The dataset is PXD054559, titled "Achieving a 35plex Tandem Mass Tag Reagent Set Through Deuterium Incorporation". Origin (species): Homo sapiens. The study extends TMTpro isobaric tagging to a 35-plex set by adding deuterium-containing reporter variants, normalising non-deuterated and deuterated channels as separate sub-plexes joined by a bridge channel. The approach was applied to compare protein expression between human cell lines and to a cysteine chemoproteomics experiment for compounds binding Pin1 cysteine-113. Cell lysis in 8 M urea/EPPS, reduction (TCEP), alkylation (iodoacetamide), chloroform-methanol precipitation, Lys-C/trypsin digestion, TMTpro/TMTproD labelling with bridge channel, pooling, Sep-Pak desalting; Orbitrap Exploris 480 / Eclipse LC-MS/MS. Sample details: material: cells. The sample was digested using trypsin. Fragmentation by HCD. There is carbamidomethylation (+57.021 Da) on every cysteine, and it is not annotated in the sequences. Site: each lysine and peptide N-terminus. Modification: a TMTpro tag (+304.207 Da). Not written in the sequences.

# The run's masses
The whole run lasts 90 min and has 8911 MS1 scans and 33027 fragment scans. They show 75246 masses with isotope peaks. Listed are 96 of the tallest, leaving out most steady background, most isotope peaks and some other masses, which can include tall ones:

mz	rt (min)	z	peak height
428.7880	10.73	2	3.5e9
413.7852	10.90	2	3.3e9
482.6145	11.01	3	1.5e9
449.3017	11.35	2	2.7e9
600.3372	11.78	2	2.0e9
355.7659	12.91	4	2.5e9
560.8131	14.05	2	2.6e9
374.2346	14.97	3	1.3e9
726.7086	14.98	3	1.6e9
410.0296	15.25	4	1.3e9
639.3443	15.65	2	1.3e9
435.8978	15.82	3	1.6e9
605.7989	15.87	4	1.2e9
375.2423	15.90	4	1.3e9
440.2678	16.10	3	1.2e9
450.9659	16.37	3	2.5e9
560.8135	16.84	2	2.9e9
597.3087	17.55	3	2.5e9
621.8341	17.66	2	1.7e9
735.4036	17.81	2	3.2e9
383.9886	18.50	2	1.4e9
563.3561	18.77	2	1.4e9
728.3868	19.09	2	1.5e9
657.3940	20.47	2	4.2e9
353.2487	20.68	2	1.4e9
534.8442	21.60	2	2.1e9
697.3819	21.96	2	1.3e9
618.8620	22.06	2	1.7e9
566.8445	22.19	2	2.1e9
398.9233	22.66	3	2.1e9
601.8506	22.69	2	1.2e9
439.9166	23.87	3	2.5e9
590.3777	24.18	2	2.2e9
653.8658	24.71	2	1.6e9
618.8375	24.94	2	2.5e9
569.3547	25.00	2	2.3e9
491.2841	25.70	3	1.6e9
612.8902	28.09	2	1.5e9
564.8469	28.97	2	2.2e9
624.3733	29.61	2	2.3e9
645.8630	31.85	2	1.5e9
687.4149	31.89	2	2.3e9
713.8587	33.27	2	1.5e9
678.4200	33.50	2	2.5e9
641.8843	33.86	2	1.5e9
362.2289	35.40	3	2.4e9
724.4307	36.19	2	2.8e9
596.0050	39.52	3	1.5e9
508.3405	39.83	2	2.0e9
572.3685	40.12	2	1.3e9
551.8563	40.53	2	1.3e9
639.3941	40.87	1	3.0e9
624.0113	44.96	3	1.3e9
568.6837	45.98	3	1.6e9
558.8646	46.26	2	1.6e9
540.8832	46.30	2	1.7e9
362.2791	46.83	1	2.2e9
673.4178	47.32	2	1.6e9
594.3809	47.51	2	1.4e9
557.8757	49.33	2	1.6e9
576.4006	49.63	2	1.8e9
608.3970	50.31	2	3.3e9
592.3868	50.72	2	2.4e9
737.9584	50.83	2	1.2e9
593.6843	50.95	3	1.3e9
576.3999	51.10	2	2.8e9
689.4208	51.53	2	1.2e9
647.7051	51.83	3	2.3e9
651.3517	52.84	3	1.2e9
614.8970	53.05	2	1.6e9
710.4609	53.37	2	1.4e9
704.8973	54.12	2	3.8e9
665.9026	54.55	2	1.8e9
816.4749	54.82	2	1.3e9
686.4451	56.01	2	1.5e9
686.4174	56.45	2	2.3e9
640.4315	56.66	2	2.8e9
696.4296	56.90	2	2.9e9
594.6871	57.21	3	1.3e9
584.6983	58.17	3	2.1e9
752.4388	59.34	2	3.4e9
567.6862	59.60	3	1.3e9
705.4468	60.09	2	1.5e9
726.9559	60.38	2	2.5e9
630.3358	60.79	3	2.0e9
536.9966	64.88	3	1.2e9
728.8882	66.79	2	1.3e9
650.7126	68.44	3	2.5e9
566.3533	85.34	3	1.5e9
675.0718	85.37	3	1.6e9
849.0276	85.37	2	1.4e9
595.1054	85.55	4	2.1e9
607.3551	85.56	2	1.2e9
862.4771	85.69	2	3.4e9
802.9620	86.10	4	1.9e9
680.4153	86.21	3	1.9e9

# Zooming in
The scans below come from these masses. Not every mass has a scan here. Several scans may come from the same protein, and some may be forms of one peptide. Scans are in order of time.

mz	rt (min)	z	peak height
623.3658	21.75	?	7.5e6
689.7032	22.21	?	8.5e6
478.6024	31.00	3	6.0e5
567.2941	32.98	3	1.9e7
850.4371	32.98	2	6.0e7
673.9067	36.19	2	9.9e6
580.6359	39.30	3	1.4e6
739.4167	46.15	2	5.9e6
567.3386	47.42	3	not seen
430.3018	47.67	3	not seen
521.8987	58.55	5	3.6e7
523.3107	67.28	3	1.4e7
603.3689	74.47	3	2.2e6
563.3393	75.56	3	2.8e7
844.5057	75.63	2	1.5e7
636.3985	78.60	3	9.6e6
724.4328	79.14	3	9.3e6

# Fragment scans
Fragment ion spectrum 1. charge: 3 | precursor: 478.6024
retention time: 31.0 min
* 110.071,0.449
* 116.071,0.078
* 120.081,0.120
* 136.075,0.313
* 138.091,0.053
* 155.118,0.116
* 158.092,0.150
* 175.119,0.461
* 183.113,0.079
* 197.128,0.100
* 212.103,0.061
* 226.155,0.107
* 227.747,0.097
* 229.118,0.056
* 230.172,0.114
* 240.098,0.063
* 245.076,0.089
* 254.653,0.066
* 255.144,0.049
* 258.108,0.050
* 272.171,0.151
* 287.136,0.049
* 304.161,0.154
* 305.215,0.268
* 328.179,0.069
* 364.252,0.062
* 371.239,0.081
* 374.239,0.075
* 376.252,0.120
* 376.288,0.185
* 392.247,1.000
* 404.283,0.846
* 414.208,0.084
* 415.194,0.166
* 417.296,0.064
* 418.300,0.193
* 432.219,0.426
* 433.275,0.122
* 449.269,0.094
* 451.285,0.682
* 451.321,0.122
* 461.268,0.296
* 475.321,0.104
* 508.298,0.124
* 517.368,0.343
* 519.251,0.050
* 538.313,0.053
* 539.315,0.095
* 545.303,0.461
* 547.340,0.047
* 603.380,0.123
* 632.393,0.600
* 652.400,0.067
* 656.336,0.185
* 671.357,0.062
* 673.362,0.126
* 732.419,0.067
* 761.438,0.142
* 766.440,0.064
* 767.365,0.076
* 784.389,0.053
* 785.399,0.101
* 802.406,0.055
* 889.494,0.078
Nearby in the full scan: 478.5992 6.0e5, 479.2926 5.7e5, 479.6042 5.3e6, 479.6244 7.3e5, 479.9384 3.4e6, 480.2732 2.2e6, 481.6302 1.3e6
Peaks accounted for:
* 158.09 = y1-17
* 175.12 = y1
* 229.12 = internal-LD
* 240.10 = internal-EQ-18
* 245.08 = internal-DE
* 258.11 = internal-EQ
* 287.14 = y2-17
* 304.16 = y2
* 305.22 = whole tag
* 328.18 = y5-18^2
* 376.29 = a1
* 404.28 = b1
* 414.21 = y3-18
* 415.19 = y3-17
* 432.22 = y3
* 517.37 = b2
* 545.30 = y4
* 632.39 = b3
* 656.34 = y5-17
* 673.36 = y5
* 761.44 = b4
* 784.39 = y6-18
* 802.41 = y6
* 889.49 = b5
Best candidate: VLDEQIQER
Confidence in the match: 0.99
From: Centrosomal protein of 57 kDa (CEP57, Q86XR8)

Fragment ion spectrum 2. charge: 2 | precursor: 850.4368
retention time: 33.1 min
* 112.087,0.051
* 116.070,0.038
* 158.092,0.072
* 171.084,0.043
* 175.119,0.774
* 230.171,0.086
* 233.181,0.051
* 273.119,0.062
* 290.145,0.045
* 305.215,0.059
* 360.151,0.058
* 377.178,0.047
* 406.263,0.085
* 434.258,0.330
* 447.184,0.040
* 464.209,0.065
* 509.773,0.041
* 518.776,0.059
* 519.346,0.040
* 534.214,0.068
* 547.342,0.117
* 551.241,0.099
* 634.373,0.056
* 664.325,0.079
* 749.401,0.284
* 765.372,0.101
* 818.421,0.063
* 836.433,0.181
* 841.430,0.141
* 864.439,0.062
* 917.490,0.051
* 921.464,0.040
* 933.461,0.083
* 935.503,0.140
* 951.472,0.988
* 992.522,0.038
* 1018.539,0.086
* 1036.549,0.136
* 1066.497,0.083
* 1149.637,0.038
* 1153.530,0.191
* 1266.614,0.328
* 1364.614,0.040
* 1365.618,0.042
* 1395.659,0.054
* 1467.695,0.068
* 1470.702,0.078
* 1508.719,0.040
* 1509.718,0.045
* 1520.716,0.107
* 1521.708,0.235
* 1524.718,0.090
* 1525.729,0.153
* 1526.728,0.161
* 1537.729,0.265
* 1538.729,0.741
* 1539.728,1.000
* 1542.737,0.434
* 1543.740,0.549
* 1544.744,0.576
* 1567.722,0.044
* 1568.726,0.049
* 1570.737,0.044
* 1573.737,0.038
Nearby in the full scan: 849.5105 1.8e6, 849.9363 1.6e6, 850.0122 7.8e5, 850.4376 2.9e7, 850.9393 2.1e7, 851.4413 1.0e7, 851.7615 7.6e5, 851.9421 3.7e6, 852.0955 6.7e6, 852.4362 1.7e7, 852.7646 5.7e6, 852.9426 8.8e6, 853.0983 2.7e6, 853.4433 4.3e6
Peaks accounted for:
* 112.09 = imm(R-17)
* 158.09 = y1-17
* 175.12 = y1
* 273.12 = y2-17
* 290.15 = y2
* 305.22 = whole tag
* 360.15 = y3-17
* 377.18 = y3
* 406.26 = a1
* 434.26 = b1
* 447.18 = y4-17
* 464.21 = y4
* 519.35 = a2
* 534.21 = y5-17
* 547.34 = b2
* 551.24 = y5
* 634.37 = b3
* 664.33 = y6
* 749.40 = b4
* 765.37 = y7
* 818.42 = b5-18
* 836.43 = b5
* 841.43 = parent-18^2
* 864.44 = y8
* 917.49 = b6-18
* 933.46 = y9-18
* 935.50 = b6
* 951.47 = y9
* 1018.54 = b7-18
* 1036.55 = b7
* 1066.50 = y10
* 1149.64 = b8
* 1153.53 = y11
* 1266.61 = y12
Best candidate: ELSDSVTLSSSDR
Confidence in the match: 0.99
From: Nuclear pore complex protein Nup155 (NUP155, O75694)

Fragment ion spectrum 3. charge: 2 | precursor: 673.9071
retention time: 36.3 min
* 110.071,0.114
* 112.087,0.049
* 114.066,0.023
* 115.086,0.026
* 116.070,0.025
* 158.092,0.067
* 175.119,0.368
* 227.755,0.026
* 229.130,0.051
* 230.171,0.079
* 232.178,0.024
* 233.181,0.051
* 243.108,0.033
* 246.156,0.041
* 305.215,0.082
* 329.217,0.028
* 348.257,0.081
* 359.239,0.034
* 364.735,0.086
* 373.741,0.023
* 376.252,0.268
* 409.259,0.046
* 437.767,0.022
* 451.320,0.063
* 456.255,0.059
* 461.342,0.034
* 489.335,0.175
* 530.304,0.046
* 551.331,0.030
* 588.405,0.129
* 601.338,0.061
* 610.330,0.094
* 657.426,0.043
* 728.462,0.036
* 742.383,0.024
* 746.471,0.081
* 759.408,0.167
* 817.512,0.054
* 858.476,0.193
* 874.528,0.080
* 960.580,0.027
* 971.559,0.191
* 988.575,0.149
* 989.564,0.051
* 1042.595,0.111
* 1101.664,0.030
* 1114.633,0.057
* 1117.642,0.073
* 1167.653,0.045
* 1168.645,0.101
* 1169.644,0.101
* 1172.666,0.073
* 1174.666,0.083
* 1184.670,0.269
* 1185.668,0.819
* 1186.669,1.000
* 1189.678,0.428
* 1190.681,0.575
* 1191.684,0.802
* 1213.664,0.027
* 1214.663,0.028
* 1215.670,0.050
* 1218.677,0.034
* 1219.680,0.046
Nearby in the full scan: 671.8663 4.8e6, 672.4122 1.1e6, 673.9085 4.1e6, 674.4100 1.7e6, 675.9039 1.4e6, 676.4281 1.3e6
Peaks accounted for:
* 112.09 = imm(R-17)
* 158.09 = y1-17
* 175.12 = y1
* 229.13 = y2-17
* 243.11 = internal-AGN
* 246.16 = y2
* 305.22 = whole tag
* 348.26 = a1
* 359.24 = y3
* 376.25 = b1
* 456.26 = y4-17
* 461.34 = a2
* 489.34 = b2
* 530.30 = y5
* 588.41 = b3
* 601.34 = y6
* 657.43 = b4-18
* 728.46 = b5-18
* 742.38 = y8-17
* 746.47 = b5
* 759.41 = y8
* 817.51 = b6
* 858.48 = y9
* 874.53 = b7
* 960.58 = a8
* 971.56 = y10
* 988.58 = b8
* 1101.66 = b9
Best candidate: AIVSAAGNIAR
Confidence in the match: 0.99
From: Nuclear pore complex protein Nup155 (NUP155, O75694)

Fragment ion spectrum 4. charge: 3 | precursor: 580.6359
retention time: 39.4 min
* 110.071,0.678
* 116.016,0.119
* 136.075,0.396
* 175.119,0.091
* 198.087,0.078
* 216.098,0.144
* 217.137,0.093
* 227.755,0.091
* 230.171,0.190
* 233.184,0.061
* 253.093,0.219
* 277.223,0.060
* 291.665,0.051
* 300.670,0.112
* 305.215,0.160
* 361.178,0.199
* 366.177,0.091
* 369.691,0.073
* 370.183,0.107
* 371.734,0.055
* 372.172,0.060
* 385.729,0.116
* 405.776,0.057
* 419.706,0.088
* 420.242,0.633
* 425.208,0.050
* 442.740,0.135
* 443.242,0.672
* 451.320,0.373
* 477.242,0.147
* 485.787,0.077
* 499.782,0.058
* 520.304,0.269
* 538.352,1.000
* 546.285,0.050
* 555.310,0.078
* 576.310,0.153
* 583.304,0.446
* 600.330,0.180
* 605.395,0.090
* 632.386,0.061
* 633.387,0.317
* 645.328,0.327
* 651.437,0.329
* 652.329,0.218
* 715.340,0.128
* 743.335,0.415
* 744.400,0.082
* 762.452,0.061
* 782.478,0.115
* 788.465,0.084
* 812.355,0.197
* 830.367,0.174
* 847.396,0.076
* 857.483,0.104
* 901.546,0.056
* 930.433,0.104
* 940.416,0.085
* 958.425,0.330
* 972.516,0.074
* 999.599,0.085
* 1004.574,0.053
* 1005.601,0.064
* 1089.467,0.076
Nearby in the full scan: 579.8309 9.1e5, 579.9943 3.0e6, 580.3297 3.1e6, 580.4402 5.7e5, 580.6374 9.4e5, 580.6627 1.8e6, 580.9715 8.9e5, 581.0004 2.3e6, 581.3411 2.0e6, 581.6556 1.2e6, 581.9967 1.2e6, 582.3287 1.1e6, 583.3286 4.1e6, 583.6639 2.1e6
Peaks accounted for:
* 136.08 = imm(Y)
* 198.09 = internal-SQ-18
* 216.10 = internal-SQ
* 305.22 = whole tag
* 420.24 = b1
* 451.32 = y1
* 538.35 = y2
* 555.31 = a2
* 583.30 = b2
* 651.44 = y3
* 715.34 = a3
* 743.34 = b3
* 782.48 = y4
* 812.36 = b4-18
* 830.37 = b4
* 930.43 = a5
* 940.42 = b5-18
* 958.43 = b5
* 1089.47 = b6
Best candidate: DYCSQMLSK
Confidence in the match: 0.99
From: Selenocysteine insertion sequence-binding protein 2 (SECISBP2, Q96T21)

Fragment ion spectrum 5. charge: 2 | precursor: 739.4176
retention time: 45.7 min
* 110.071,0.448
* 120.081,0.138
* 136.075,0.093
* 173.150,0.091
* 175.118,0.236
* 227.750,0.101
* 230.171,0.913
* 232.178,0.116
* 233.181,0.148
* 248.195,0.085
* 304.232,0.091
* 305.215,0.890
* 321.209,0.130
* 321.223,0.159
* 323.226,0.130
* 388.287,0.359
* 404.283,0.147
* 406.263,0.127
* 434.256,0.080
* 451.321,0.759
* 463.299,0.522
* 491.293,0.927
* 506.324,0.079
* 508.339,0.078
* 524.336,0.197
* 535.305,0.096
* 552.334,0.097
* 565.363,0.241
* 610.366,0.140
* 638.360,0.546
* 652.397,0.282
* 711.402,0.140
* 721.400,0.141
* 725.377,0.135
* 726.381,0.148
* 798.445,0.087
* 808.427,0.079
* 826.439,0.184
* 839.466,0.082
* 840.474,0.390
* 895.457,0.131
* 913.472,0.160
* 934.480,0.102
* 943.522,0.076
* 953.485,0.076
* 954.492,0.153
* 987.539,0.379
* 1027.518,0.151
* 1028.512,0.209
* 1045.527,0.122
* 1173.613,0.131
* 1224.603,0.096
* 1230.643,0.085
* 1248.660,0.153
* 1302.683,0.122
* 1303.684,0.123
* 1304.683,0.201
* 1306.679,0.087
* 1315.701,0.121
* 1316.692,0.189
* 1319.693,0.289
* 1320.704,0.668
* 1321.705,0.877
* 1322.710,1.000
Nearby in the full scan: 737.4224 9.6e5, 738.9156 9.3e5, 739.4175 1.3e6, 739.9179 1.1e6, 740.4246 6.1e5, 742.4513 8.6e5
Peaks accounted for:
* 120.08 = imm(F)
* 305.22 = whole tag
* 451.32 = y1
* 463.30 = a1
* 491.29 = b1
* 565.36 = y2
* 610.37 = a2
* 638.36 = b2
* 652.40 = y3
* 721.40 = b3-18
* 798.45 = a4
* 808.43 = b4-18
* 826.44 = b4
* 840.47 = y5
* 895.46 = b5-18
* 913.47 = b5
* 987.54 = y6
* 1027.52 = b6
Best candidate: WFTSSNK
Confidence in the match: 0.95
From: E3 ubiquitin-protein ligase listerin (LTN1, O94822)

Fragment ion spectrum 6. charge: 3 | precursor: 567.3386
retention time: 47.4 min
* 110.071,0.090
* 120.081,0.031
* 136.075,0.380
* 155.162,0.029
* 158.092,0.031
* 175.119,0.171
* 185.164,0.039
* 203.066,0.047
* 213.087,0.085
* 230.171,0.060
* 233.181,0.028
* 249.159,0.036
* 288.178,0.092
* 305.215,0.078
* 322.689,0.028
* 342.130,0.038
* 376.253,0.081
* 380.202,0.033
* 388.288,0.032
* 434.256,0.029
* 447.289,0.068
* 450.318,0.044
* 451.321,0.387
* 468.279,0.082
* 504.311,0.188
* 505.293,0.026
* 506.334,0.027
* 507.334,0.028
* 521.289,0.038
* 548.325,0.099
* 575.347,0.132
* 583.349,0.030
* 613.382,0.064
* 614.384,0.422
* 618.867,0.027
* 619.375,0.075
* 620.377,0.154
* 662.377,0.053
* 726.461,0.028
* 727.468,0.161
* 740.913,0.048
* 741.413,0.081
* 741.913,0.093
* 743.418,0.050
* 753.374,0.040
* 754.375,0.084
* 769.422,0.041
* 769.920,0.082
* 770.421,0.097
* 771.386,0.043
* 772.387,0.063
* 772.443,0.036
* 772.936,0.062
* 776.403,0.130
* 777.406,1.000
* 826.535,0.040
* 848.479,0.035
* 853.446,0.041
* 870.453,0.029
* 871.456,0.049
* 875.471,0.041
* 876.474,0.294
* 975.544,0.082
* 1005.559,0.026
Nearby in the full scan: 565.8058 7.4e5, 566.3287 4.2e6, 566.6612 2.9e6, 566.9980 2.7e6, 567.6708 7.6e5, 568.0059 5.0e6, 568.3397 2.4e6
Peaks accounted for: none made
Best candidate: unknown
Several fragments fit a peptide of similar m/z: AAGASDVVLYK/3 at m/z 568.01, with b2 447.29, y1 451.32, b3 504.31, b4 575.35, y2 614.38, b5 662.38, y3 727.47, b6 777.41, y4 826.54, b7 876.47, b8 975.54

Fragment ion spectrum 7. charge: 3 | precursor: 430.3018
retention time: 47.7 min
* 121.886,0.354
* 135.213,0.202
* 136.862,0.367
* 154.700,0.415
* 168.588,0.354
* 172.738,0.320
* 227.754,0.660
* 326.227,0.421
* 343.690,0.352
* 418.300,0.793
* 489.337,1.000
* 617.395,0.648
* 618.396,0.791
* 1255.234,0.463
Peaks accounted for: none made
Best candidate: none found

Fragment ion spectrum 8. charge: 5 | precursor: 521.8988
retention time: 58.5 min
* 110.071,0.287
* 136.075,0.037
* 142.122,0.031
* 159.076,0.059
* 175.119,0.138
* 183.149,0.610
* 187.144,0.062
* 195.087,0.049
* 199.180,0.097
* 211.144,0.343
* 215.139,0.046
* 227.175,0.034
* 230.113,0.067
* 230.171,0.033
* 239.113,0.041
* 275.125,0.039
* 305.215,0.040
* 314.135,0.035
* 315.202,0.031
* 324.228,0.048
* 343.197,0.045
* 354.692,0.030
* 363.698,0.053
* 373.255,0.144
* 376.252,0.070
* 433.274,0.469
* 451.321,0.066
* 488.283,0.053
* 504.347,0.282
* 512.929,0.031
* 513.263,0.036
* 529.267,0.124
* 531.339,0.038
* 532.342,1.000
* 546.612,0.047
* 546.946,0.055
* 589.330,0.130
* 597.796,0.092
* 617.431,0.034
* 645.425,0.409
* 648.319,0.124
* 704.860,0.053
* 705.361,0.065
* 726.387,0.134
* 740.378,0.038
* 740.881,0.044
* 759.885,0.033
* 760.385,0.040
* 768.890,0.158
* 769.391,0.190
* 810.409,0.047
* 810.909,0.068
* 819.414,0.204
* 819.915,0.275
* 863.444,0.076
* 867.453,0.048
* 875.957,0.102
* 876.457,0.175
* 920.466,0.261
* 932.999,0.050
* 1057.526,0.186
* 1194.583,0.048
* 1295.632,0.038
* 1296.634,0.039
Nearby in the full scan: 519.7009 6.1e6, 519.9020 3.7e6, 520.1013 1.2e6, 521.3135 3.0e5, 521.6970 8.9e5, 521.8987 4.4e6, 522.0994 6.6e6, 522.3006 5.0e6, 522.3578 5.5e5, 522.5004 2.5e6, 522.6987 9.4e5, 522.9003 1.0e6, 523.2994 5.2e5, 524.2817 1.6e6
Peaks accounted for:
* 110.07 = imm(H)
* 159.08 = internal-TG
* 175.12 = y1
* 183.15 = internal-LP-28
* 187.14 = internal-LT-28
* 195.09 = internal-HG
* 199.18 = internal-LL-28
* 211.14 = internal-LP
* 215.14 = internal-LT
* 227.18 = internal-LL
* 230.11 = internal-TGA
* 239.11 = internal-TH
* 275.13 = internal-HH
* 305.22 = whole tag
* 324.23 = internal-LPL
* 343.20 = internal-LTGA
* 354.69 = y6-18^2
* 363.70 = y6^2
* 373.26 = y3
* 376.25 = b1
* 433.27 = b2
* 488.28 = y4
* 504.35 = a3
* 512.93 = y14^3
* 513.26 = y14^3 M+1
* 529.27 = y9^2
* 532.34 = b3
* 546.61 = y15^3
* 546.95 = y15^3 M+1
* 589.33 = y5
* 597.80 = y10^2
* 617.43 = a4
* 645.43 = b4
* 648.32 = y11^2
* 704.86 = y12^2
* 705.36 = y12^2 M+1
* 726.39 = y6
* 740.38 = y13^2
* 740.88 = y13^2 M+1
* 759.89 = y14-18^2
* 760.39 = y14-18^2 M+1
* 768.89 = y14^2
* 769.39 = y14^2 M+1
* 810.41 = y15-18^2
* 810.91 = y15-18^2 M+1
* 819.41 = y15^2
* 819.92 = y15^2 M+1
* 863.44 = y7
* 875.96 = y16^2
* 876.46 = y16^2 M+1
* 920.47 = y8
* 1057.53 = y9
* 1194.58 = y10
* 1295.63 = y11
* 1296.63 = y11 M+1
Best candidate: AGVLPLLTGAITHHGHHTDVVR
Confidence in the match: 0.99
From: Armadillo repeat-containing protein 6 (ARMC6, Q6NXE6)

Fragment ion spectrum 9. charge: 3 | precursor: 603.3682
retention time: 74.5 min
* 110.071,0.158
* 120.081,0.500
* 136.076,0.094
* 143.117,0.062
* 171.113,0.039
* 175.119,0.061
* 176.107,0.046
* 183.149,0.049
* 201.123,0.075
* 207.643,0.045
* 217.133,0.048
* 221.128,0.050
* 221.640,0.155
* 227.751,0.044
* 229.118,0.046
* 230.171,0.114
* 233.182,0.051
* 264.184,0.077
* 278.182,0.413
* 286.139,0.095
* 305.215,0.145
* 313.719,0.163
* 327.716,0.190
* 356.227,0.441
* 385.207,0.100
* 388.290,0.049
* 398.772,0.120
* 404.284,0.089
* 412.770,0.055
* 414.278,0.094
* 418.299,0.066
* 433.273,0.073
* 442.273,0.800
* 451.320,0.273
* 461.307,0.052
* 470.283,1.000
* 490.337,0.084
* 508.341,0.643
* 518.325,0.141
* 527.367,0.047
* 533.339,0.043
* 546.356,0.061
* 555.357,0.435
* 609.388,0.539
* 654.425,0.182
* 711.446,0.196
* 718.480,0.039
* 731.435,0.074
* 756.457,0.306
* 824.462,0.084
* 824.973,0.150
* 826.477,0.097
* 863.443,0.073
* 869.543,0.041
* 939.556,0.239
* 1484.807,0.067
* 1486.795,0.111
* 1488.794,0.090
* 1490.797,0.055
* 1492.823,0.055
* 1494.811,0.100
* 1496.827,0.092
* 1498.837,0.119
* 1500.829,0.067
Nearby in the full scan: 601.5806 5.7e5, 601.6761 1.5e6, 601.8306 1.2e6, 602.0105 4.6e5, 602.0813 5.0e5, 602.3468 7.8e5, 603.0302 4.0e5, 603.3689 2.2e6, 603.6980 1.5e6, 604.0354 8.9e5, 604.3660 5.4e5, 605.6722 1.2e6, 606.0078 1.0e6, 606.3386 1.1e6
Peaks accounted for:
* 110.07 = imm(H)
* 120.08 = imm(F)
* 143.12 = internal-GI-28
* 171.11 = internal-GI
* 201.12 = internal-ID-28
* 221.64 = b1^2
* 229.12 = internal-ID
* 278.18 = b2^2
* 286.14 = internal-GID
* 305.22 = whole tag
* 327.72 = b3^2
* 356.23 = b4^2
* 385.21 = internal-VGID
* 412.77 = b5^2
* 414.28 = a1
* 442.27 = b1
* 451.32 = y1
* 470.28 = b6^2
* 508.34 = y2
* 527.37 = a2
* 555.36 = b2
* 609.39 = y3
* 654.43 = b3
* 711.45 = b4
* 756.46 = y4
* 869.54 = y5
* 939.56 = b6
Best candidate: HLVGIDIFTGK
Confidence in the match: 0.99
From: Eukaryotic translation initiation factor 5A-1 (EIF5A, P63241) (or a close relative)

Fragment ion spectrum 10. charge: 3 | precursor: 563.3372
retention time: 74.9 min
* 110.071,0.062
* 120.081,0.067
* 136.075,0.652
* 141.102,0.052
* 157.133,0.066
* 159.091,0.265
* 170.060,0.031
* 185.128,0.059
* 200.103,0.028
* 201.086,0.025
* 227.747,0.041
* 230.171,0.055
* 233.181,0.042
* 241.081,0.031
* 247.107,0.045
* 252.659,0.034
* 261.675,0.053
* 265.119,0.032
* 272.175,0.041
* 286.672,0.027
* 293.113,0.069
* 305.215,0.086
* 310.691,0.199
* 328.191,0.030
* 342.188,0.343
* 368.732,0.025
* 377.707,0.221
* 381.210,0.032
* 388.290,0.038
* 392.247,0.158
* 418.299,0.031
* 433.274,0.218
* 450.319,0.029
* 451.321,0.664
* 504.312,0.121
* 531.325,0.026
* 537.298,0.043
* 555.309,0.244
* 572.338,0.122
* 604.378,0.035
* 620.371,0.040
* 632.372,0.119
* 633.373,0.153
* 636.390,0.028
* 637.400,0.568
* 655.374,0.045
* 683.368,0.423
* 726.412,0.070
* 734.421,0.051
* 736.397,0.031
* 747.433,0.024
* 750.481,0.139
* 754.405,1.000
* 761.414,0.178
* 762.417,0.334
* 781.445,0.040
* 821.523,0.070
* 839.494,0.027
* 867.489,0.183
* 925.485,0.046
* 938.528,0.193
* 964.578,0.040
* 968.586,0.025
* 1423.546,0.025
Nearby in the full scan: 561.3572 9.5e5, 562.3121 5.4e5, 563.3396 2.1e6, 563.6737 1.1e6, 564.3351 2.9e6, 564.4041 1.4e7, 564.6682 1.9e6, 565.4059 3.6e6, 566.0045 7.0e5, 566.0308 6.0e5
Peaks accounted for:
* 136.08 = imm(Y)
* 157.13 = internal-AL-28
* 159.09 = imm(W)
* 185.13 = internal-AL
* 200.10 = internal-QA
* 305.22 = whole tag
* 310.69 = y2-17^2
* 392.25 = b1
* 451.32 = y1
* 537.30 = b2-18
* 555.31 = b2
* 620.37 = y2-17
* 637.40 = y2
* 655.37 = a3
* 683.37 = b3
* 726.41 = a4
* 736.40 = b4-18
* 750.48 = y3
* 754.41 = b4
* 821.52 = y4
* 839.49 = a5
* 867.49 = b5
* 938.53 = b6
Best candidate: SYQALALWK
Confidence in the match: 0.99
From: Nuclear pore complex protein Nup155 (NUP155, O75694)

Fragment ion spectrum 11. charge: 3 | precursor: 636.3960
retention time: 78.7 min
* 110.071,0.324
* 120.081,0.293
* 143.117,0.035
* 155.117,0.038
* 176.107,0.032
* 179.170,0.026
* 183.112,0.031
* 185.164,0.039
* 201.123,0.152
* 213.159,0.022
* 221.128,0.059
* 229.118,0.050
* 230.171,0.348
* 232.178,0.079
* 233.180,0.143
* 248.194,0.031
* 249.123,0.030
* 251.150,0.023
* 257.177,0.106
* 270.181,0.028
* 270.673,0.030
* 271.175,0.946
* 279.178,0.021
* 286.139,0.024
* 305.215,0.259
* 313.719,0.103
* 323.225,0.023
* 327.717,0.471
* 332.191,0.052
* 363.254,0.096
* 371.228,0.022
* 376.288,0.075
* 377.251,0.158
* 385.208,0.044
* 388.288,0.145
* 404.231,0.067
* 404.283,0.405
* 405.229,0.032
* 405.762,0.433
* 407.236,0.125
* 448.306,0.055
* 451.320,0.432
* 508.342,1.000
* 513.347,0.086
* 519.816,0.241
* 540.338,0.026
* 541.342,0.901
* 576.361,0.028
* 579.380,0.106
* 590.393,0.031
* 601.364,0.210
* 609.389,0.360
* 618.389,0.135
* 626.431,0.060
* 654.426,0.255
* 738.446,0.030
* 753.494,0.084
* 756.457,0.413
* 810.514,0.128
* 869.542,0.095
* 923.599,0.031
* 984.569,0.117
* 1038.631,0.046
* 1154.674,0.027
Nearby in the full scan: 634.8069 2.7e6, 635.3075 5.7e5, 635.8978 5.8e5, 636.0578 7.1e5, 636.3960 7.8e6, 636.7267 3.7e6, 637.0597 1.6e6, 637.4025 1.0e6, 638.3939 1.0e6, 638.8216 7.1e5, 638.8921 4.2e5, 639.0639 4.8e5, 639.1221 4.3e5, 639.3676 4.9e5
Against scan 9, the neutral mass is about 99.08 Da heavier. The peaks in common include that scan's y1, y2, y3, y4 and y5. Shifted by that mass, divided by the ion's charge: scan 9's b1^2 to 271.18 (b2^2 here), b2 to 654.43 (b3 here), b2^2 to 327.72 (b3^2 here), b3 to 753.49 (b4 here), b3^2 to 377.25 (b4^2 here).
Peaks accounted for:
* 110.07 = imm(H)
* 120.08 = imm(F)
* 185.16 = internal-LV-28
* 201.12 = internal-ID-28
* 213.16 = internal-LV
* 221.13 = internal-FT-28
* 229.12 = internal-ID
* 249.12 = internal-FT
* 251.15 = internal-HL
* 270.18 = internal-LVG
* 271.18 = b2^2
* 286.14 = internal-GID
* 305.22 = whole tag
* 327.72 = b3^2
* 376.29 = a1
* 377.25 = b4^2
* 385.21 = internal-VGID
* 404.28 = b1
* 405.76 = b5^2
* 451.32 = y1
* 508.34 = y2
* 513.35 = a2
* 519.82 = b7^2
* 541.34 = b2
* 576.36 = b8^2
* 609.39 = y3
* 626.43 = a3
* 654.43 = b3
* 738.45 = y4-18
* 753.49 = b4
* 756.46 = y4
* 810.51 = b5
* 869.54 = y5
* 923.60 = b6
* 984.57 = y6
* 1038.63 = b7
* 1154.67 = y8
Best candidate: VHLVGIDIFTGK
Confidence in the match: 0.90
From: Eukaryotic translation initiation factor 5A-1 (EIF5A, P63241) (or a close relative)

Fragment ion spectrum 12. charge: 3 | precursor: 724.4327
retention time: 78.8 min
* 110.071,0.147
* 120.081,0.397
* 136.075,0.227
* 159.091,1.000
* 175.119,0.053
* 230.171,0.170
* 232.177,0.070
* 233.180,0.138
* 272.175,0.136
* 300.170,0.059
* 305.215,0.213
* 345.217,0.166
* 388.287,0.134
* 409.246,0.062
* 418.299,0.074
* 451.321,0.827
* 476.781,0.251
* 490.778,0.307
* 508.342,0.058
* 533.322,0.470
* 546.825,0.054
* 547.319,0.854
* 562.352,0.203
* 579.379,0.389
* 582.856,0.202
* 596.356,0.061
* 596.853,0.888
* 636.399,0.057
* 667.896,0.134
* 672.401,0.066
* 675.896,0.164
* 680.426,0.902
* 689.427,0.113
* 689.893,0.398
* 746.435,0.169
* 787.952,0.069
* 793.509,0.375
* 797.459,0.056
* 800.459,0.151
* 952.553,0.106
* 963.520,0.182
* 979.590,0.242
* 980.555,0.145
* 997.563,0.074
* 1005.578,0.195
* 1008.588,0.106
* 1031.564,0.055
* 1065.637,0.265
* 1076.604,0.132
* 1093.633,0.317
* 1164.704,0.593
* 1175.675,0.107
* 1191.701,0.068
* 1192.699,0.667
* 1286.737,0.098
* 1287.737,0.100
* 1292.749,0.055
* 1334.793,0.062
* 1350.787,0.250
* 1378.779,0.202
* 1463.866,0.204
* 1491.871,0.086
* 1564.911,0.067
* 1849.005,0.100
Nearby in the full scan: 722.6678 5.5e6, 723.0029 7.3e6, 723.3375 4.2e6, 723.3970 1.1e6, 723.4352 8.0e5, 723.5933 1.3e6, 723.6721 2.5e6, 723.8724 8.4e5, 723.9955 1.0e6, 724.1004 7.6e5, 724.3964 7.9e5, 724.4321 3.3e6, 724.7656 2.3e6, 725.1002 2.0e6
Peaks accounted for:
* 136.08 = imm(Y)
* 159.09 = imm(W)
* 272.18 = internal-WL-28
* 300.17 = internal-WL
* 305.22 = whole tag
* 345.22 = b3^2
* 409.25 = b4^2
* 418.30 = b1
* 451.32 = y1
* 490.78 = b5^2
* 547.32 = b6^2
* 562.35 = y2-17
* 579.38 = y2
* 596.85 = b7^2
* 672.40 = b3-17
* 680.43 = y3
* 689.43 = b3
* 689.89 = b8^2
* 746.44 = b9^2
* 787.95 = b10-18^2
* 793.51 = y4
* 800.46 = b4-17
* 952.55 = a5
* 963.52 = b5-17
* 979.59 = y5
* 980.56 = b5
* 1065.64 = a6
* 1076.60 = b6-17
* 1093.63 = b6
* 1164.70 = a7
* 1175.68 = b7-17
* 1192.70 = b7
* 1350.79 = a8
* 1378.78 = b8
* 1463.87 = a9
* 1491.87 = b9
Best candidate: IRDQYLVWLTQK
Confidence in the match: 0.98
From: Phosphatidylinositol 3-kinase regulatory subunit beta (PIK3R2, O00459)

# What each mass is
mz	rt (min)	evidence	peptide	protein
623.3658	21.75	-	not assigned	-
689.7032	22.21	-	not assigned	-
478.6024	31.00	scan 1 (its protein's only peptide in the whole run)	VLDEQIQER	CEP57 (rests on one peptide)
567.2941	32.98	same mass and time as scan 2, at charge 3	ELSDSVTLSSSDR	NUP155
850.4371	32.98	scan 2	ELSDSVTLSSSDR	NUP155
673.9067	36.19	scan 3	AIVSAAGNIAR	NUP155
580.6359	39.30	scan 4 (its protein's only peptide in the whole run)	DYCSQMLSK	SECISBP2 (rests on one peptide)
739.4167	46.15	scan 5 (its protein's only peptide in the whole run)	WFTSSNK	LTN1 (rests on one peptide)
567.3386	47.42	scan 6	not assigned	-
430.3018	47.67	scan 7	not assigned	-
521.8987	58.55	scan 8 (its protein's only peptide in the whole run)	AGVLPLLTGAITHHGHHTDVVR	ARMC6 (rests on one peptide)
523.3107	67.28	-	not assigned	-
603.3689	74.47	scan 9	HLVGIDIFTGK	EIF5A (or a close relative)
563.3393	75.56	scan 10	SYQALALWK	NUP155
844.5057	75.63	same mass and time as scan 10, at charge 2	SYQALALWK	NUP155
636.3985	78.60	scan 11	VHLVGIDIFTGK	EIF5A (or a close relative)
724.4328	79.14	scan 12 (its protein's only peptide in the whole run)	IRDQYLVWLTQK	PIK3R2 (rests on one peptide)

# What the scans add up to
- Scans 2, 3 and 10: 3 peptides of Nuclear pore complex protein Nup155 (NUP155, O75694). These scans cover residues 322-332, 788-796 and 1228-1240 of its 1391 residues.
- Scans 9 and 11: 2 peptides of Eukaryotic translation initiation factor 5A-1 (EIF5A, P63241). These scans cover residues 56-67 of its 154 residues. Each could also come from a close relative.